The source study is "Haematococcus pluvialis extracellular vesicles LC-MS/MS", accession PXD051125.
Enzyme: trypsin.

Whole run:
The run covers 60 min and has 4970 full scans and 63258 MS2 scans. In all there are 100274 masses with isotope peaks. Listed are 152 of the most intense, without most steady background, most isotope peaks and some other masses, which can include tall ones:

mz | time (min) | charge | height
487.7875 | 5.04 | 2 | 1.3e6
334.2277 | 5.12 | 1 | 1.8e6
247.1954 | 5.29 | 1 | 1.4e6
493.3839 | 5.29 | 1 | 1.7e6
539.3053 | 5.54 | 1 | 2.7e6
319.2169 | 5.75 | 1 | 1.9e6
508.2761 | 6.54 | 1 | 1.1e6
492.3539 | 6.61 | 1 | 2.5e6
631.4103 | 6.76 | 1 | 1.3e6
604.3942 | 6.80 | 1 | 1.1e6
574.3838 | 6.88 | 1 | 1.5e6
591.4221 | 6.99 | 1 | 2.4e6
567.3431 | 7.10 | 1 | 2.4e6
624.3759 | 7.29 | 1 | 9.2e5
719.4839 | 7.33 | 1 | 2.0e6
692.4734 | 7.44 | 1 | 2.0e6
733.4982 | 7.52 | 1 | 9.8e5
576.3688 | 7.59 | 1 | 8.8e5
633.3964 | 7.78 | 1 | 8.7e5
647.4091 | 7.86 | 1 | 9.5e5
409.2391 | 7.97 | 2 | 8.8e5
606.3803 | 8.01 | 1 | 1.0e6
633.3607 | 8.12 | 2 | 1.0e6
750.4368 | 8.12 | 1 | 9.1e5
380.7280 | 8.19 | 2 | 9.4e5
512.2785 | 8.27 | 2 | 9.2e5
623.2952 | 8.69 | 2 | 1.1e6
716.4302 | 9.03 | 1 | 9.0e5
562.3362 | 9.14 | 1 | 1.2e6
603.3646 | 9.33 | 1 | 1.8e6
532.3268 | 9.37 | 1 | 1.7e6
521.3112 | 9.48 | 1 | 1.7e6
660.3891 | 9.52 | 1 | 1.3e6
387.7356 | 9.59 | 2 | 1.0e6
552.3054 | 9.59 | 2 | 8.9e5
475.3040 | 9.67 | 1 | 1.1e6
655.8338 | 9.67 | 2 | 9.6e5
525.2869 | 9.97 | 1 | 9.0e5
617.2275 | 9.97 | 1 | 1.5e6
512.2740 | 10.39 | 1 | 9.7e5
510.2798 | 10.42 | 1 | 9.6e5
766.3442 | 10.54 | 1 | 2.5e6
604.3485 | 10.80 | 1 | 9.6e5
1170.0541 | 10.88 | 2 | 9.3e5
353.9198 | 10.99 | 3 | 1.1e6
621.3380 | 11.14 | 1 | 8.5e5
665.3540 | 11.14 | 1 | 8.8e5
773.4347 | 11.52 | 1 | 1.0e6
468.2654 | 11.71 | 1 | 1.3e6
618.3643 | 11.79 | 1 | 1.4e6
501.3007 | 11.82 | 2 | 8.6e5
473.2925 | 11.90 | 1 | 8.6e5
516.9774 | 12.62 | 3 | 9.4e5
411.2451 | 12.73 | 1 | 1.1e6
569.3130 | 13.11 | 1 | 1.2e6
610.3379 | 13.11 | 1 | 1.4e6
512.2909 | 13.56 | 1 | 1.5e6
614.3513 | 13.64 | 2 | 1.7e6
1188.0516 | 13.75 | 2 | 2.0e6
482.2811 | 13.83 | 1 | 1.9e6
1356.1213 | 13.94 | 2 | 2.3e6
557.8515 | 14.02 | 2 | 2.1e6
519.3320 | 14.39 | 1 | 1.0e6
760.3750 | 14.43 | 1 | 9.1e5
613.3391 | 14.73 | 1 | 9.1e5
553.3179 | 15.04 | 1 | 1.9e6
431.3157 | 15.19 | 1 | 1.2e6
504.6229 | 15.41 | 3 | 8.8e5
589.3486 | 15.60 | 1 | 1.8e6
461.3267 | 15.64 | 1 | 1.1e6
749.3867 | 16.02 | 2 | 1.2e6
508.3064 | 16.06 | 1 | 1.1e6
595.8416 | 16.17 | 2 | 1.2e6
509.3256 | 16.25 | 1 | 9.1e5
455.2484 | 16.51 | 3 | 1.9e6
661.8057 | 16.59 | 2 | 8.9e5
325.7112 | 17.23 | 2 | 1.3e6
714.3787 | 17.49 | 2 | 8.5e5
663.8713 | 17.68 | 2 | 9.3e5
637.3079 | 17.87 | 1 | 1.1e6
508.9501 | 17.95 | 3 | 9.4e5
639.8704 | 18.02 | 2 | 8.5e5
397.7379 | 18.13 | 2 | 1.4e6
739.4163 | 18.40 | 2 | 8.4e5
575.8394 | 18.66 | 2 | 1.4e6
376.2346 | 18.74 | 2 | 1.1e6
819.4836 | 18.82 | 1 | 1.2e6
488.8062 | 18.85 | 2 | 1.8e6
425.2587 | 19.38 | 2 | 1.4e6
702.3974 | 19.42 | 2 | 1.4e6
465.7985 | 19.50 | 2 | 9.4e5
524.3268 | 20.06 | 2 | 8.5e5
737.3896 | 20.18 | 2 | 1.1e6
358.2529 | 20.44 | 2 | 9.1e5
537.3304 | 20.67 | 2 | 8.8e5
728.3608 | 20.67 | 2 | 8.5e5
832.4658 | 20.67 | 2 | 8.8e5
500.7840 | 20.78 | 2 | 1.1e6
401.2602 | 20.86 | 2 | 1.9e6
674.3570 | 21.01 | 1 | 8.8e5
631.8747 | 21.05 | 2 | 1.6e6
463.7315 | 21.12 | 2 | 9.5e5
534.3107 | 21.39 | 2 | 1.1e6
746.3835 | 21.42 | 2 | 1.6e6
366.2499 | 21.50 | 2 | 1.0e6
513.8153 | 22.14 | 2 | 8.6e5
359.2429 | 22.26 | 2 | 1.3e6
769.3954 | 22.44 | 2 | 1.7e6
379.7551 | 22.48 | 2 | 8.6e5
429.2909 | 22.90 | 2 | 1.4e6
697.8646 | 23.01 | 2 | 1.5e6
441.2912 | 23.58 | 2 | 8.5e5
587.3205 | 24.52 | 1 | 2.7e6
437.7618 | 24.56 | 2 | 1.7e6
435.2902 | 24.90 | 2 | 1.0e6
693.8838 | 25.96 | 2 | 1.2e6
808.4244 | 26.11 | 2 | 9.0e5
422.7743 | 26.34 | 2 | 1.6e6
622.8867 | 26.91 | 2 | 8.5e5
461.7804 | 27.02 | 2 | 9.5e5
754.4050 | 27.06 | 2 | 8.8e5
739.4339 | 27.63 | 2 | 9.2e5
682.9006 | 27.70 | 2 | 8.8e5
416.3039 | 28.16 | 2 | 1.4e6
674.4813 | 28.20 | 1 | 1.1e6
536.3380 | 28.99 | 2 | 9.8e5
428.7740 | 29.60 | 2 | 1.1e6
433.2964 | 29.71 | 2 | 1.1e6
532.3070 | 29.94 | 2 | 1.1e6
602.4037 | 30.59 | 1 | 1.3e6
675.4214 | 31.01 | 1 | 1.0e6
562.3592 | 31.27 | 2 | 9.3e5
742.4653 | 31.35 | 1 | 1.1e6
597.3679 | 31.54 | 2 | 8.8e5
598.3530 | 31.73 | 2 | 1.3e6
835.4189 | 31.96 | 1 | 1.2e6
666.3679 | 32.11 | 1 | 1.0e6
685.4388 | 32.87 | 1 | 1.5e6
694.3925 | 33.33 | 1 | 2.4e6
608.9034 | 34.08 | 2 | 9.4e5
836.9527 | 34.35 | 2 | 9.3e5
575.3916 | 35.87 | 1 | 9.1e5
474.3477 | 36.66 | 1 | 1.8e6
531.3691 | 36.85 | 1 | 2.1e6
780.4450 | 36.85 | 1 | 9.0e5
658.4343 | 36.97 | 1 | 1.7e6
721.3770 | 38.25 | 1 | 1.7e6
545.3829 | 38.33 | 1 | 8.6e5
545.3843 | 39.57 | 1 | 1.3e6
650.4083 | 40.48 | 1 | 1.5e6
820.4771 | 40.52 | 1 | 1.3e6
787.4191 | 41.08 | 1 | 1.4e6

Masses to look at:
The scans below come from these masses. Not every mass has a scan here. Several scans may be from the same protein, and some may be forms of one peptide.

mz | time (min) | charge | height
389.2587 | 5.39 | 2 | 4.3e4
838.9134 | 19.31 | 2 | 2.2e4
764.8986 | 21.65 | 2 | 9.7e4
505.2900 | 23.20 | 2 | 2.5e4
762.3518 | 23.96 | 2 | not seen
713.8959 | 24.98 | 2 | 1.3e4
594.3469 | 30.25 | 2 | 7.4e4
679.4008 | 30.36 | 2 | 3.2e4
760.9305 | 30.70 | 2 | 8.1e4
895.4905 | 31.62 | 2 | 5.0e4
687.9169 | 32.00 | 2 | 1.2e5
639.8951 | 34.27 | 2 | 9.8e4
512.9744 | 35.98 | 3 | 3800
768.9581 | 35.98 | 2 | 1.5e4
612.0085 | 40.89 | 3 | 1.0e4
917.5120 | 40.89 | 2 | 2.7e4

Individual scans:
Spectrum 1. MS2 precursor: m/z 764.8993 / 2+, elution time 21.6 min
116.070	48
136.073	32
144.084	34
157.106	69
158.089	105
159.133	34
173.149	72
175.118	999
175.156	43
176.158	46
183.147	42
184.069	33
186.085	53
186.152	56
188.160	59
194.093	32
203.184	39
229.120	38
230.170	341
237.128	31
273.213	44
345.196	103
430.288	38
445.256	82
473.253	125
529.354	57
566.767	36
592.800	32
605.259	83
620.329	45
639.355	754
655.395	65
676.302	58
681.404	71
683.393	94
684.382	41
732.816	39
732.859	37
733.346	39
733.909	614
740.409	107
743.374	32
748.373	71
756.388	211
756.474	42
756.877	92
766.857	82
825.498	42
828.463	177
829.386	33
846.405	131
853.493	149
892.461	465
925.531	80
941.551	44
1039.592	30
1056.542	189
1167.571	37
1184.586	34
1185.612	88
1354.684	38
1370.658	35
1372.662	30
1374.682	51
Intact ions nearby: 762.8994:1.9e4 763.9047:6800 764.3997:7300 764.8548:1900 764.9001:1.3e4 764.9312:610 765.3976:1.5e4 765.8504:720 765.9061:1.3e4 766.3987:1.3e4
Peak assignments: y1-H2O 157.106 | y1-NH3 158.089 | y1 175.118 | cleaved tag 230.170 | b1 345.196 | a2 445.256 | b2 473.253 | y11²⁺ 592.800 | y5 605.259 | a4 655.395 | y6 676.302 | b4 683.393 | b5 740.409 | precursor-NH3²⁺ 756.388 | a6 825.498 | y8-NH3 829.386 | y8 846.405 | b6 853.493 | y10 1056.542 | y11-NH3 1167.571 | y11 1184.586 | b11 1354.684
Possible peptides:
- [+229.1629]-DQPLGIANNSDR, probability 0.99

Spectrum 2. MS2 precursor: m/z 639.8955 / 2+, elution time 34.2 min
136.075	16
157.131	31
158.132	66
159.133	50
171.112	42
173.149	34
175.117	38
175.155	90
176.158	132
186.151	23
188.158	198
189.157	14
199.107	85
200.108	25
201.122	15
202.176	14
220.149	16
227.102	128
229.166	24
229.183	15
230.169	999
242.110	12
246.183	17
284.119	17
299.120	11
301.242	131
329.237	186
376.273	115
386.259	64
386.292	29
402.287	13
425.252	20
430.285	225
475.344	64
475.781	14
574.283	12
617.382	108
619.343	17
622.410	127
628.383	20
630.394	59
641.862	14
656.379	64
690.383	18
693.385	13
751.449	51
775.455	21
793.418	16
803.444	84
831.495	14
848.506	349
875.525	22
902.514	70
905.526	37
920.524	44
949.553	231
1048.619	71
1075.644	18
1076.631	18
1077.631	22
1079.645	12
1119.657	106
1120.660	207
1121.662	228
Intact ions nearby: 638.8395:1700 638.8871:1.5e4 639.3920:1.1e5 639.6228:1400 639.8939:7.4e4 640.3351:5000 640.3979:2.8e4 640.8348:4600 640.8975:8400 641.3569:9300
Peak assignments: cleaved tag 230.169 | a1 301.242 | b1 329.237 | y1 376.273 | a2 402.287 | b2 430.285 | y2 475.344 | y3 622.410 | a4 628.383 | precursor-H2O²⁺ 630.394 | b4 656.379 | y4 751.449 | a5 775.455 | b5 803.444 | y5 848.506 | b6 902.514 | y6 949.553
Possible peptides:
- [+229.1629]-VTPEFVK[+229.1629] isolated at M+1, probability 0.99

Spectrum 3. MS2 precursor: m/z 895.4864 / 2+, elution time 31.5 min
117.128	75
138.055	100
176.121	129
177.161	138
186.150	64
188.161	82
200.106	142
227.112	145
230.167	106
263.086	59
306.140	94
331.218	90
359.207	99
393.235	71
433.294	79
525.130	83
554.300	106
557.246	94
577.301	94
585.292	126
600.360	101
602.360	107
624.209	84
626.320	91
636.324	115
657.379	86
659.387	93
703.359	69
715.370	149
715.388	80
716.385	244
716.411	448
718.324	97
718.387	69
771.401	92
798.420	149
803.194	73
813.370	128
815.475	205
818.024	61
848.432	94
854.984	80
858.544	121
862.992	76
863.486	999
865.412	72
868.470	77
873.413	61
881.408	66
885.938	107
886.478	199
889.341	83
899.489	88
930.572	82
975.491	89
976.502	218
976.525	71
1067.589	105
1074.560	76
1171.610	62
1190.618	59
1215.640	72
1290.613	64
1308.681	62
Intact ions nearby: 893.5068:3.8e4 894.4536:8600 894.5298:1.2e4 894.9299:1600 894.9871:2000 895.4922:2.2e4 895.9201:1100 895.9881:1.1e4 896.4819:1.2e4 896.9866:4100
Peak assignments: cleaved tag 230.167 | a1 331.218 | b1 359.207 | y2 433.294 | b3 600.360 | y4 659.387 | b4 715.370 | y11²⁺ 716.385 | y5 716.411 | y6 815.475 | precursor-CH4SO²⁺ 863.486 | precursor-H2O²⁺ 886.478 | b6 975.491 | b8-CH4SO 1067.589 | b7 1074.560 | y9 1190.618
Possible peptides:
- [+229.1629]-ELQDM[+15.9949]IVGPEGK[+229.1629], probability 0.99

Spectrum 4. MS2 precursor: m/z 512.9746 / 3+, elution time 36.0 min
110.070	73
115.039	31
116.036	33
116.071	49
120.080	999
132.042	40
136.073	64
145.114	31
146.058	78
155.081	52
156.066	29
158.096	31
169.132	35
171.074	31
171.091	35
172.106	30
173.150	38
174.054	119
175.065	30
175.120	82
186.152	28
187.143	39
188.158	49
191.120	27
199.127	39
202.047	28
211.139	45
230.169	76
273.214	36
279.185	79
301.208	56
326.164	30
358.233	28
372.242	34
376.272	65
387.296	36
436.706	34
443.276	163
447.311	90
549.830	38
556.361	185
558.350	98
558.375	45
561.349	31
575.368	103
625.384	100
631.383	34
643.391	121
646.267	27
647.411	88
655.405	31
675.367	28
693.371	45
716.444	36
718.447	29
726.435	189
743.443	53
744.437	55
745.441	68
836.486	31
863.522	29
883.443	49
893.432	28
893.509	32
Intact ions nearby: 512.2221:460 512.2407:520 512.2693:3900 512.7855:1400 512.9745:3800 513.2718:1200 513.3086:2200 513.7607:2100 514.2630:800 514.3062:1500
Peak assignments: imm. F 120.080 | cleaved tag 230.169 | a1 273.214 | b1 301.208 | b2 372.242 | y1 376.272 | b3 443.276 | y2 447.311 | b4 556.361 | y3 575.368 | b5-H2O 625.384 | b5 643.391 | a6 716.444 | b6-H2O 726.435 | b6 744.437
Possible peptides:
- [+229.1629]-AAALSTFAQAK[+229.1629], probability 0.99

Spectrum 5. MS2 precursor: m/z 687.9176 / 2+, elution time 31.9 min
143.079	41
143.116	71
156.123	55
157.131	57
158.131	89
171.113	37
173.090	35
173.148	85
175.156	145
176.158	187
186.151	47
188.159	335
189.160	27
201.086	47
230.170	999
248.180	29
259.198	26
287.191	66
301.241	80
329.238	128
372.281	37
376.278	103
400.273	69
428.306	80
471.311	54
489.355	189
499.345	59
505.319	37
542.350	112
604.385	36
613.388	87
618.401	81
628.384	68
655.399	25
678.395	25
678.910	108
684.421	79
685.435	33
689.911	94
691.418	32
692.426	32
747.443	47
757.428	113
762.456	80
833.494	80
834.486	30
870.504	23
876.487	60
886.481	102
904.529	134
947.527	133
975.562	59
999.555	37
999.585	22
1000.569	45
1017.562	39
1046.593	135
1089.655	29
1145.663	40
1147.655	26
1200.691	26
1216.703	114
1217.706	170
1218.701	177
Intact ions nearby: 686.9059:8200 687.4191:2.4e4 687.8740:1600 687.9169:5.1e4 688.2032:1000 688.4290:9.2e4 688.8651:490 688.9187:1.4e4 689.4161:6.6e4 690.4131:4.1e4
Peak assignments: cleaved tag 230.170 | a1 259.198 | b1 287.191 | a2 372.281 | y1 376.278 | b2 400.273 | b3 471.311 | y2 489.355 | b4 542.350 | y3 604.385 | b5 613.388 | precursor-H2O²⁺ 678.910 | b6 684.421 | y4 691.418 | y5 762.456 | y6 833.494 | b8 886.481 | y7 904.529 | y8 975.562 | b9 999.555
Possible peptides:
- [+229.1629]-GIAAAASDLK[+229.1629], probability 0.99

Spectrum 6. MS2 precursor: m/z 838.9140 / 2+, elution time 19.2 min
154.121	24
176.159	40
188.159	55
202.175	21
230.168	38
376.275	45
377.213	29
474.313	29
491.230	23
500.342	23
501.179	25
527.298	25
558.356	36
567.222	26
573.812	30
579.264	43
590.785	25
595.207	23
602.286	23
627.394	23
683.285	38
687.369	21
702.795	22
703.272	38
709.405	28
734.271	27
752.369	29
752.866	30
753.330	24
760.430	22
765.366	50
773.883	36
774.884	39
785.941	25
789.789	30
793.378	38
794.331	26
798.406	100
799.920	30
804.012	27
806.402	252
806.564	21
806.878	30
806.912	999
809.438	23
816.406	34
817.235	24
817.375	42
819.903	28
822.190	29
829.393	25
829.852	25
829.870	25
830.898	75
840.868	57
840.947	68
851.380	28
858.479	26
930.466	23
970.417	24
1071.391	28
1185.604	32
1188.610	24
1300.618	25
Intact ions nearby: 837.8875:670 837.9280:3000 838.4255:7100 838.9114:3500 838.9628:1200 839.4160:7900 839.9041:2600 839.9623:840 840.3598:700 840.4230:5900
Peak assignments: cleaved tag 230.168 | y1 376.275 | b3 579.264 | y4 709.405 | b5 753.330 | precursor-CH4SO²⁺ 806.912 | y9 1185.604 | y10 1300.618
Possible peptides:
- [+229.1629]-M[+15.9949]DSSSNTFGEK[+229.1629], probability 0.80
- another sequence or form, probability 0.20

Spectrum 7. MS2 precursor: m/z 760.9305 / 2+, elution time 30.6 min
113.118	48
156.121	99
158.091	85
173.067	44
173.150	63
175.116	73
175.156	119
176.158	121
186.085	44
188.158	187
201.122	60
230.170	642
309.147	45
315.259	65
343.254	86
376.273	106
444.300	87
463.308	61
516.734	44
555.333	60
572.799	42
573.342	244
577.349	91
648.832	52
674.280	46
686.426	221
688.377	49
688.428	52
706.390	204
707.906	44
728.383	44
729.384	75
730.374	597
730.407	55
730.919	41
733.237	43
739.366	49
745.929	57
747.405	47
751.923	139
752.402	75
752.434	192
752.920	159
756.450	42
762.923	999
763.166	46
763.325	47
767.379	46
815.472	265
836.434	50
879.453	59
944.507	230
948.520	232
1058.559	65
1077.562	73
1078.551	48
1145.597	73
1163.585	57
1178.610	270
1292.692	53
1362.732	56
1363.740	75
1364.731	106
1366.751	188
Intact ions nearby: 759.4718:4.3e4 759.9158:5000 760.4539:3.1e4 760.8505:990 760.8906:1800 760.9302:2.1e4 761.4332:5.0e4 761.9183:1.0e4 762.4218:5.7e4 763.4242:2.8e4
Peak assignments: cleaved tag 230.170 | a1 315.259 | b1 343.254 | y1 376.273 | b2 444.300 | y2 463.308 | b3-H2O 555.333 | b3 573.342 | y3 577.349 | b4 686.426 | y4-H2O 688.377 | y4 706.390 | precursor-H2O²⁺ 751.923 | b5 815.472 | b6 944.507 | y6 948.520 | b7 1058.559 | y7 1077.562 | b8 1145.597 | y8 1178.610
Possible peptides:
- [+229.1629]-LTELEENSK[+229.1629], probability 0.99

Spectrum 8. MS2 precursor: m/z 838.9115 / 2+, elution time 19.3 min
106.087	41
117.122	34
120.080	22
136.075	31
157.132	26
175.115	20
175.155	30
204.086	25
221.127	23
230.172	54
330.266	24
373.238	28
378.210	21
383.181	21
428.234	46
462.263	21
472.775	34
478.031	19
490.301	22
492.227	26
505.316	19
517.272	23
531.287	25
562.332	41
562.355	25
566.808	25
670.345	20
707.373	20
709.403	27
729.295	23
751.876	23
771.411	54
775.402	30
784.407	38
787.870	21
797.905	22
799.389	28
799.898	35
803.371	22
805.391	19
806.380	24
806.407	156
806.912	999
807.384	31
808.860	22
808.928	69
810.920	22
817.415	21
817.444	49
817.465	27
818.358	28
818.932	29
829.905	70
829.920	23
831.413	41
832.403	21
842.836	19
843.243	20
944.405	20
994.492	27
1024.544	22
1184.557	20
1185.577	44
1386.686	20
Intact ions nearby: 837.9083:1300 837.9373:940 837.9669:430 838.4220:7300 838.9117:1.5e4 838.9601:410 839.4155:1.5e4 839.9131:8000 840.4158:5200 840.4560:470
Peak assignments: imm. F 120.080 | b2 492.227 | y2 505.316 | y3 562.332 | y4 709.403 | b6-CH4SO 803.371 | precursor-H2O²⁺ 829.905 | y7-NH3 994.492 | y9 1185.577
Possible peptides:
- [+229.1629]-M[+15.9949]DSSSNTFGEK[+229.1629], probability 0.60
- another sequence or form, probability 0.40

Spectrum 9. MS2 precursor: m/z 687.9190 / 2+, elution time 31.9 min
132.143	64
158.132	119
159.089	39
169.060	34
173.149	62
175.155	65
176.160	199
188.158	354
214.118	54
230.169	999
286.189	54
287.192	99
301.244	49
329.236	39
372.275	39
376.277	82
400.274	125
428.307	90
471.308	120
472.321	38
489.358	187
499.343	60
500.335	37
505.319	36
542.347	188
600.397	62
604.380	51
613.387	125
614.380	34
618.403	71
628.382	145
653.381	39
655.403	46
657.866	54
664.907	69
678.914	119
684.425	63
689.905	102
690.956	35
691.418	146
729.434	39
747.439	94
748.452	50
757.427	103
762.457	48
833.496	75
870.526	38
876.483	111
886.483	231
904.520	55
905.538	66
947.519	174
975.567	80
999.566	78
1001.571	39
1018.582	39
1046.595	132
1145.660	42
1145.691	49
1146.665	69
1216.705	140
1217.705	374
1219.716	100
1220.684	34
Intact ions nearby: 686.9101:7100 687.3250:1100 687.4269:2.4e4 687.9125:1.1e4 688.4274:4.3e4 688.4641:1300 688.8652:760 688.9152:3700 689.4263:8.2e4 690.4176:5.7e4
Same precursor as scan 5 and at about the same time. Shared peaks include that scan's y1, y2, y3, y4, y5, y6, y7 and y8.
Peak assignments: int AAA 214.118 | cleaved tag 230.169 | b1 287.192 | a2 372.275 | y1 376.277 | b2 400.274 | b3 471.308 | y2 489.358 | b4 542.347 | y3 604.380 | b5 613.387 | precursor-H2O²⁺ 678.914 | b6 684.425 | y4 691.418 | y5 762.457 | y6 833.496 | b8 886.483 | y7 904.520 | y8 975.567 | b9 999.566
Possible peptides:
- [+229.1629]-GIAAAASDLK[+229.1629], probability 0.99

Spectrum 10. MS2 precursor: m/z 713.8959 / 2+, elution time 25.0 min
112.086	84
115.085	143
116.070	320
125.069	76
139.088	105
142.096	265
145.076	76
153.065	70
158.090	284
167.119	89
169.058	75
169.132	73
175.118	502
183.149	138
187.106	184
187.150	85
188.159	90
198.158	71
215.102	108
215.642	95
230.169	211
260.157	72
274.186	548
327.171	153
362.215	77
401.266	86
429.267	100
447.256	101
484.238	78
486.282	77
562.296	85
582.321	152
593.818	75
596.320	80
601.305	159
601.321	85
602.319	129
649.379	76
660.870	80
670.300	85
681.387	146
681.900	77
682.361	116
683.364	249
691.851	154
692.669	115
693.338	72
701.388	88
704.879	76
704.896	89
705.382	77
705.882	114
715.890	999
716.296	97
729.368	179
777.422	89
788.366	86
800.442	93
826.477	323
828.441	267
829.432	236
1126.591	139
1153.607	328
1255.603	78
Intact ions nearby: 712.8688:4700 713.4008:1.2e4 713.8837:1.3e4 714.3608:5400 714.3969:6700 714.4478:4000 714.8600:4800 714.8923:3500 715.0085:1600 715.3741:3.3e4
Peak assignments: imm. R-NH3 112.086 | y1-NH3 158.090 | y1 175.118 | cleaved tag 230.169 | y2 274.186 | a2 401.266 | b2 429.267 | b3 486.282 | y5-NH3 582.321 | b4 601.321 | y6-NH3 681.387 | precursor-H2O²⁺ 704.896 | precursor-NH3²⁺ 705.382 | precursor-NH3²⁺ 13C 705.882 | b5 729.368 | a6 800.442 | y7 826.477 | b6 828.441 | y10 1126.591 | b9 1153.607
Possible peptides:
- [+229.1629]-AQGDQVPIDVR, probability 0.99

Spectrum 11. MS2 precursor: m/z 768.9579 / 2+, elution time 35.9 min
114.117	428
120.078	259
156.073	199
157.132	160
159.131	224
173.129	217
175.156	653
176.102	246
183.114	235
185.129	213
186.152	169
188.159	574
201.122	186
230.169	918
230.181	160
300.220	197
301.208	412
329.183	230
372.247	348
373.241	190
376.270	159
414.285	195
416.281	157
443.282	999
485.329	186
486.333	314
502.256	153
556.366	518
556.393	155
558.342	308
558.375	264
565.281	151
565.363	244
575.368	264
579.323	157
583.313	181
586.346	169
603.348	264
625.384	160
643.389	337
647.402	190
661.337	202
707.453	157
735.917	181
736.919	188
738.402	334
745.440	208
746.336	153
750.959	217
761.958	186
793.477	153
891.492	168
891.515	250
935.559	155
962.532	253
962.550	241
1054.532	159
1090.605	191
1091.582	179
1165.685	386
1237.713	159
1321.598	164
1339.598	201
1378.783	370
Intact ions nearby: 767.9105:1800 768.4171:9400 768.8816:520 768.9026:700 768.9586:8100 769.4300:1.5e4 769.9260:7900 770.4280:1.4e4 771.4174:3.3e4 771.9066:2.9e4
The same neutral mass as scan 4, at another charge and at about the same time. Recurring here: that scan's b1, b2, b3, b4, b5, y1 and y3.
Peak assignments: imm. F 120.078 | cleaved tag 230.169 | b1 301.208 | b2 372.247 | y1 376.270 | b3 443.282 | b4 556.366 | y3-NH3 558.342 | y3 575.368 | b5-H2O 625.384 | b5 643.389 | y5 793.477 | b7 891.515 | b8 962.550 | b9 1090.605 | y9 1165.685
Possible peptides:
- [+229.1629]-AAALSTFAQAK[+229.1629], probability 0.99

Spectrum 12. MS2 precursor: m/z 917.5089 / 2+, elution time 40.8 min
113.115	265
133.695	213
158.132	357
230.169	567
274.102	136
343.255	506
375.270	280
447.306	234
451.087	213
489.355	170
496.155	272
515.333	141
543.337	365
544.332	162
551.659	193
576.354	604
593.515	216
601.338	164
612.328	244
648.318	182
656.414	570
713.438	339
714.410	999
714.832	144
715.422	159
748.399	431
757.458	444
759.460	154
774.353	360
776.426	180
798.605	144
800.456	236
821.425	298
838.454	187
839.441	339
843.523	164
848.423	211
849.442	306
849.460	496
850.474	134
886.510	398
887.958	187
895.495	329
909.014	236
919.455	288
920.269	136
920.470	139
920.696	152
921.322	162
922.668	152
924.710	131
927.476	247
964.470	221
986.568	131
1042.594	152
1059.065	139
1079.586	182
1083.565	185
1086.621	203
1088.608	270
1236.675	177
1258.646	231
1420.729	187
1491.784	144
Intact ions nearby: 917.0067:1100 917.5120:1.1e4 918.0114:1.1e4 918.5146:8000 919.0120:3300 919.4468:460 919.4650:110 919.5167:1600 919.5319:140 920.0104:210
Peak assignments: cleaved tag 230.169 | int TGD 274.102 | b1 343.255 | y2 447.306 | a3 515.333 | b3 543.337 | y3 576.354 | b4 656.414 | y5 748.399 | b5 757.458 | y6 849.460 | b6 886.510 | precursor-NH3²⁺ 909.014 | b8 1086.621 | y11 1420.729 | y12 1491.784
Possible peptides:
- [+229.1629]-LAELTEVTGDEAK[+229.1629], probability 0.99

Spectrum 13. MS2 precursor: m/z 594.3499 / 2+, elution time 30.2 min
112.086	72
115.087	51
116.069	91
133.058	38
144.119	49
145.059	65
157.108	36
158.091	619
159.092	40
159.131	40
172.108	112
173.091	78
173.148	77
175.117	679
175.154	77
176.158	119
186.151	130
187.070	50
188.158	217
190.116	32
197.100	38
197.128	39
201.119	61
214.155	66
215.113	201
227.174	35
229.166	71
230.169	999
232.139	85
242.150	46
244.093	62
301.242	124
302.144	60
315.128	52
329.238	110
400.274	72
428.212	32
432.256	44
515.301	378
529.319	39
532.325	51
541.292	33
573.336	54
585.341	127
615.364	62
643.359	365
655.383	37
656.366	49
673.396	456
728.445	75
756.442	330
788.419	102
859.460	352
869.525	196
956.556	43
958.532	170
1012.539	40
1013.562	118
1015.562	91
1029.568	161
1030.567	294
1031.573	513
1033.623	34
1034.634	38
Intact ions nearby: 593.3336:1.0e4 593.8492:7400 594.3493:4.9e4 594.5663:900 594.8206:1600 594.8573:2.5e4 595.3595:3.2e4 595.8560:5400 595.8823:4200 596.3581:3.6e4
Peak assignments: imm. R-NH3 112.086 | int SG 145.059 | y1-H2O 157.108 | y1-NH3 158.091 | y1 175.117 | int AD 187.070 | int QL-CO 214.155 | y2-NH3 215.113 | int LL 227.174 | cleaved tag 230.169 | y2 232.139 | int QL 242.150 | int DQ 244.093 | a1 301.242 | y3-NH3 302.144 | int ADQ 315.128 | b1 329.238 | b2 400.274 | int ADQL 428.212 | y4 432.256 | b3 515.301 | precursor-H2O²⁺ 585.341 | a4 615.364 | b4 643.359 | y6-H2O 655.383 | y6-NH3 656.366 | y6 673.396 | a5 728.445 | b5 756.442 | y7 788.419 | y8 859.460 | b6 869.525 | b7 956.556
Possible peptides:
- [+229.1629]-VADQLLSGR, probability 0.99

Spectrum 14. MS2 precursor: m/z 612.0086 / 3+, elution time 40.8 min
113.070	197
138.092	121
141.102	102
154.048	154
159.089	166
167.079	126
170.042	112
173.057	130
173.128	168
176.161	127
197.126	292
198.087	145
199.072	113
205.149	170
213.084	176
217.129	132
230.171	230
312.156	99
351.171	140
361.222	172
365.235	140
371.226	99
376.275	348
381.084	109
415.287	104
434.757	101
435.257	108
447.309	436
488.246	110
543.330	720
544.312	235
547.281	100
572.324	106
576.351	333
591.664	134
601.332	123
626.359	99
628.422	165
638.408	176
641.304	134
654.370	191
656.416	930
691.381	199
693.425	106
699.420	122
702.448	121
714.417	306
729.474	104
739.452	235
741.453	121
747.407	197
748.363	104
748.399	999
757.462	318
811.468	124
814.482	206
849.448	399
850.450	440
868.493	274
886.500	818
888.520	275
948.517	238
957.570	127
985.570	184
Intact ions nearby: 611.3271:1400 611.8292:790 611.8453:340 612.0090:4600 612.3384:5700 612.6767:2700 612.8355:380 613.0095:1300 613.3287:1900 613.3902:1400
Same neutral mass as scan 12, at another charge and at about the same time. The peaks in common include scan 12's b3, b4, b5, b6, y2, y3, y5 and y6.
Peak assignments: int GD 173.057 | cleaved tag 230.171 | y1 376.275 | y2 447.309 | b3 543.330 | y3 576.351 | a4 628.422 | b4-H2O 638.408 | b4 656.416 | y4 691.381 | b5-H2O 739.452 | y5 748.399 | b5 757.462 | y6 849.448 | b6-H2O 868.493 | b6 886.500 | y7 948.517 | b7 985.570
Possible peptides:
- [+229.1629]-LAELTEVTGDEAK[+229.1629], probability 0.99

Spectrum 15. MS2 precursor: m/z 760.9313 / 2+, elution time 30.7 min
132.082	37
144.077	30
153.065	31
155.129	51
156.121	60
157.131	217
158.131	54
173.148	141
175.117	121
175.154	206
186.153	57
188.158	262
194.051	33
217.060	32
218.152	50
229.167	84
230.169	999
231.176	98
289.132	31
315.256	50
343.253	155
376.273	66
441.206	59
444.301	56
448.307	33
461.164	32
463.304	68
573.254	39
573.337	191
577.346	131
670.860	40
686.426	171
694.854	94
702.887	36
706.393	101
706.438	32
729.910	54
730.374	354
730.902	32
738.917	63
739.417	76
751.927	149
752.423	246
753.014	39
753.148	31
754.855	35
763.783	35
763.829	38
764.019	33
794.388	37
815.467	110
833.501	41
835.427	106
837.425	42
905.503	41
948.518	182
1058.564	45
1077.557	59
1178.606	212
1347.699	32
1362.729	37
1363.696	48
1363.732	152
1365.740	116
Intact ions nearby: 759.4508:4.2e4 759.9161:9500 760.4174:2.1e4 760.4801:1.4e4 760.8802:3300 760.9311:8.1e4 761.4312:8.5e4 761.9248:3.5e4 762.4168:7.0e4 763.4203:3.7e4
The same precursor as scan 7 and at about the same time. Shared peaks include that scan's b7, y1, y2, y3, y4, y6, y7 and y8.
Peak assignments: cleaved tag 230.169 | a1 315.256 | b1 343.253 | y1 376.273 | b2 444.301 | y2 463.304 | b3 573.337 | y3 577.346 | b4 686.426 | y4 706.393 | precursor-H2O²⁺ 751.927 | precursor-NH3²⁺ 752.423 | b5 815.467 | y5 835.427 | y6 948.518 | b7 1058.564 | y7 1077.557 | y8 1178.606
Possible peptides:
- [+229.1629]-LTELEENSK[+229.1629], probability 0.99

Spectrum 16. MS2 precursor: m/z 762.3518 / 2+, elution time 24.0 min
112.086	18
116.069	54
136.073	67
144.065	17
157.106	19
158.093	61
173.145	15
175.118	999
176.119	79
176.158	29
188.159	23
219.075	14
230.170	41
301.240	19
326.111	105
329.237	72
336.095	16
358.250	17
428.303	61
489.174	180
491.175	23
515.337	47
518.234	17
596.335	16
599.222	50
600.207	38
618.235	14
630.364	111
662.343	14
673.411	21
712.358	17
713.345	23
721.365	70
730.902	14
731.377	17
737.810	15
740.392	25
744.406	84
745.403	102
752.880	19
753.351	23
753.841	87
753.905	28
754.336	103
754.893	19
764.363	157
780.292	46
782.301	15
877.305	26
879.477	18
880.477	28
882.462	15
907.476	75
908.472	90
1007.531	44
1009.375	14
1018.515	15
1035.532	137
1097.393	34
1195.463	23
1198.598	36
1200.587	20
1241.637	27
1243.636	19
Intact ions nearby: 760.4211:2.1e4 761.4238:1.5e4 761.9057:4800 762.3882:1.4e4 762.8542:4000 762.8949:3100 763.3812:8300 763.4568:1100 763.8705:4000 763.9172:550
Peak assignments: imm. R-NH3 112.086 | imm. Y 136.073 | y1-H2O 157.106 | y1-NH3 158.093 | y1 175.118 | y1 13C 176.119 | cleaved tag 230.170 | a1 301.240 | y2 326.111 | b1 329.237 | b2 428.303 | y3 489.174 | b3 515.337 | y4-H2O 599.222 | y4-NH3 600.207 | b4 630.364 | b5 744.406 | precursor-H2O²⁺ 753.351 | precursor-NH3²⁺ 753.841 | precursor-NH3²⁺ 13C 754.336 | y5 780.292 | y6-NH3 877.305 | a6 879.477 | b6 907.476 | a7 1007.531 | y7 1009.375 | b7-NH3 1018.515 | b7 1035.532 | y9 1195.463 | b8 1198.598
Possible peptides:
- [+229.1629]-VVSDNYQYC[+47.9847]R, probability 0.90

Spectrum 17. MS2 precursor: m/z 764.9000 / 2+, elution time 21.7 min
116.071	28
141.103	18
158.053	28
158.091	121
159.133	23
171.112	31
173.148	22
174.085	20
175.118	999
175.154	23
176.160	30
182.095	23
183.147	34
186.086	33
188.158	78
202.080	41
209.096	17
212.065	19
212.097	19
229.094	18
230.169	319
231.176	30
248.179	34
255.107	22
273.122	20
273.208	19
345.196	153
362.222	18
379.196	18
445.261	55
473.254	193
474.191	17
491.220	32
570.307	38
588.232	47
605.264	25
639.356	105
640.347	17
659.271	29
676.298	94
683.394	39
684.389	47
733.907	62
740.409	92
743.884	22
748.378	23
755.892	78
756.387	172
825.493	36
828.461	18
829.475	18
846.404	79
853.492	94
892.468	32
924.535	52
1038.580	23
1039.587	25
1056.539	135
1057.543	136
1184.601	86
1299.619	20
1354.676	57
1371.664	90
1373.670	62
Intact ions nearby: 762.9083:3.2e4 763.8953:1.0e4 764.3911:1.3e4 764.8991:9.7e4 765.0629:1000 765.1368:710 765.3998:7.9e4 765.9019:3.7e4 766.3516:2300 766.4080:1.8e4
The same precursor as scan 1 and at about the same time. Recurring here: scan 1's b6, b11, y1, y5, y6, y8, y10 and y11.
Peak assignments: y1-NH3 158.091 | int LG 171.112 | int NS-CO 174.085 | y1 175.118 | int AN 186.086 | int NS 202.080 | int NN 229.094 | cleaved tag 230.169 | y2-NH3 273.122 | b1 345.196 | a2 445.261 | b2 473.254 | y4-NH3 474.191 | y4 491.220 | b3 570.307 | y5-NH3 588.232 | y5 605.264 | y6-NH3 659.271 | y6 676.298 | b4 683.394 | b5 740.409 | precursor-H2O²⁺ 755.892 | precursor-NH3²⁺ 756.387 | y8 846.404 | b6 853.492 | b7 924.535 | b8 1038.580 | b8 13C 1039.587 | y10 1056.539 | y10 13C 1057.543 | y11 1184.601 | b11 1354.676
Possible peptides:
- [+229.1629]-DQPLGIANNSDR, probability 0.99

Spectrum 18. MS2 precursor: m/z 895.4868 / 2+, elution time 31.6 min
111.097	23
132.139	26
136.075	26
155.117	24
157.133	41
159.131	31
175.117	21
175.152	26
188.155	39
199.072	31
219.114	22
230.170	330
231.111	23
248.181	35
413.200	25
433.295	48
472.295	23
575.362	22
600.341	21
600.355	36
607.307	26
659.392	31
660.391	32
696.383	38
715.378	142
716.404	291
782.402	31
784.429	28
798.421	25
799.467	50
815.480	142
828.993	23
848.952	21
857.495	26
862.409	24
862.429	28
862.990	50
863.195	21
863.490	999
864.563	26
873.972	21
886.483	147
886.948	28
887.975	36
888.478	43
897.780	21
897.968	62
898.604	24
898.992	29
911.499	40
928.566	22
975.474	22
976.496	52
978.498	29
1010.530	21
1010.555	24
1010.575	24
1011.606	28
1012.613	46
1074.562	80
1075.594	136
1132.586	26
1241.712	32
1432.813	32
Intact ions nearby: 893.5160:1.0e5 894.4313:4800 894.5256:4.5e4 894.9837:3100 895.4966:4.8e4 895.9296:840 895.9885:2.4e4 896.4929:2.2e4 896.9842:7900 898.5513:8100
The same precursor as scan 3 and at about the same time. The peaks in common include that scan's b3, b4, b7, y2, y4, y5 and y6.
Peak assignments: cleaved tag 230.170 | y2 433.295 | b2 472.295 | b3 600.355 | y4 659.392 | b4 715.378 | y5 716.404 | y6 815.480 | b5 862.409 | precursor-CH4SO²⁺ 863.490 | precursor-H2O²⁺ 886.483 | b6-CH4SO 911.499 | y7 928.566 | b7 1074.562 | y8 1075.594
Possible peptides:
- [+229.1629]-ELQDM[+15.9949]IVGPEGK[+229.1629], probability 0.99

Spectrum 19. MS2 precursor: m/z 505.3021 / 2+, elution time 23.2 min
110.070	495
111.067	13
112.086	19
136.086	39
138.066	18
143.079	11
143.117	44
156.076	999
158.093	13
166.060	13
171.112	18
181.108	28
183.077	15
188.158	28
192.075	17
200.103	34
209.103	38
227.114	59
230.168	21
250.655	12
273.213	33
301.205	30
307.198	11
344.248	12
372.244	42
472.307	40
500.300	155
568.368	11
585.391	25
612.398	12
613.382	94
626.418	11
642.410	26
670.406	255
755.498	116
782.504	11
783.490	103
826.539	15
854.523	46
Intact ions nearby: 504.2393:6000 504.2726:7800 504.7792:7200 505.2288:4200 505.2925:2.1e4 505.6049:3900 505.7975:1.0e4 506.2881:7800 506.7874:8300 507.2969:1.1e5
Peak assignments: imm. H 110.070 | y1-H2O 138.066 | int LG-CO 143.117 | y1 156.076 | int LG 171.112 | int AQ 200.103 | y2-H2O 209.103 | y2 227.114 | cleaved tag 230.168 | a1 273.213 | b1 301.205 | a2 344.248 | b2 372.244 | a3 472.307 | b3 500.300 | a4 585.391 | b4 613.382 | a5 642.410 | b5 670.406 | a6 755.498 | b6 783.490 | b7 854.523
Possible peptides:
- [+229.1629]-AAQLGLAH, probability 0.99

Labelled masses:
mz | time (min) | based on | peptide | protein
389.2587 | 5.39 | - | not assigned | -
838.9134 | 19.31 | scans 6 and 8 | [+229.1629]-M[+15.9949]DSSSNTFGEK[+229.1629] (uncertain) | Nucleolar protein 56 (A0A699YIN9), if the peptide is right
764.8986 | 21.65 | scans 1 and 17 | [+229.1629]-DQPLGIANNSDR | ARM repeat-containing protein (A0A699ZVZ4)
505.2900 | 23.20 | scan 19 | [+229.1629]-AAQLGLAH | Nucleolar protein 56 (A0A699YIN9)
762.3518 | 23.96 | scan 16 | [+229.1629]-VVSDNYQYC[+47.9847]R | Nucleolar protein 56 (A0A699YIN9)
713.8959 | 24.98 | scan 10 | [+229.1629]-AQGDQVPIDVR | ARM repeat-containing protein (A0A699ZVZ4)
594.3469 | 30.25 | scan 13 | [+229.1629]-VADQLLSGR | Acyl-coenzyme A oxidase (A0A6A0AEZ5)
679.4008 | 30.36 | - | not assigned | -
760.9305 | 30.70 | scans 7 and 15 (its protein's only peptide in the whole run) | [+229.1629]-LTELEENSK[+229.1629] | Mu1-adaptin (A0A699YPU0) (rests on one peptide)
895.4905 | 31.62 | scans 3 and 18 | [+229.1629]-ELQDM[+15.9949]IVGPEGK[+229.1629] | Ferredoxin--nitrite reductase, chloroplastic (A0A482KHT8)
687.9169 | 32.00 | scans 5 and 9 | [+229.1629]-GIAAAASDLK[+229.1629] | Uncharacterized protein (A0A699ZAU0)
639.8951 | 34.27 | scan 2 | [+229.1629]-VTPEFVK[+229.1629] isolated at M+1 | Uncharacterized protein (A0A699ZAU0)
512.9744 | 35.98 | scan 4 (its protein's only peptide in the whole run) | [+229.1629]-AAALSTFAQAK[+229.1629] | Subunit of retromer complex (A0A699YFX9) (rests on one peptide)
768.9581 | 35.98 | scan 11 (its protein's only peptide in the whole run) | [+229.1629]-AAALSTFAQAK[+229.1629] | Subunit of retromer complex (A0A699YFX9) (rests on one peptide)
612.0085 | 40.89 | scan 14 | [+229.1629]-LAELTEVTGDEAK[+229.1629] | Nucleolar protein 56 (A0A699YIN9)
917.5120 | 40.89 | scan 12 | [+229.1629]-LAELTEVTGDEAK[+229.1629] | Nucleolar protein 56 (A0A699YIN9)

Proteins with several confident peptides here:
- Scans 1, 10 and 17: 2 peptides of ARM repeat-containing protein (HaLaN_21436, A0A699ZVZ4, Haematococcus lacustris). These scans cover residues 51-61 and 209-220 of its 294 residues.
- Scans 2, 5 and 9: 2 peptides of Uncharacterized protein (HaLaN_08295, A0A699ZAU0, Haematococcus lacustris). These scans cover residues 137-146 and 307-313 of its 351 residues.
- Scans 12, 14, 16 and 19: 3 peptides of Nucleolar protein 56 (HaLaN_01415, A0A699YIN9, Haematococcus lacustris). These scans cover residues 147-154, 207-216 and 232-244 of its 498 residues. Scans 6 and 8 may belong here too.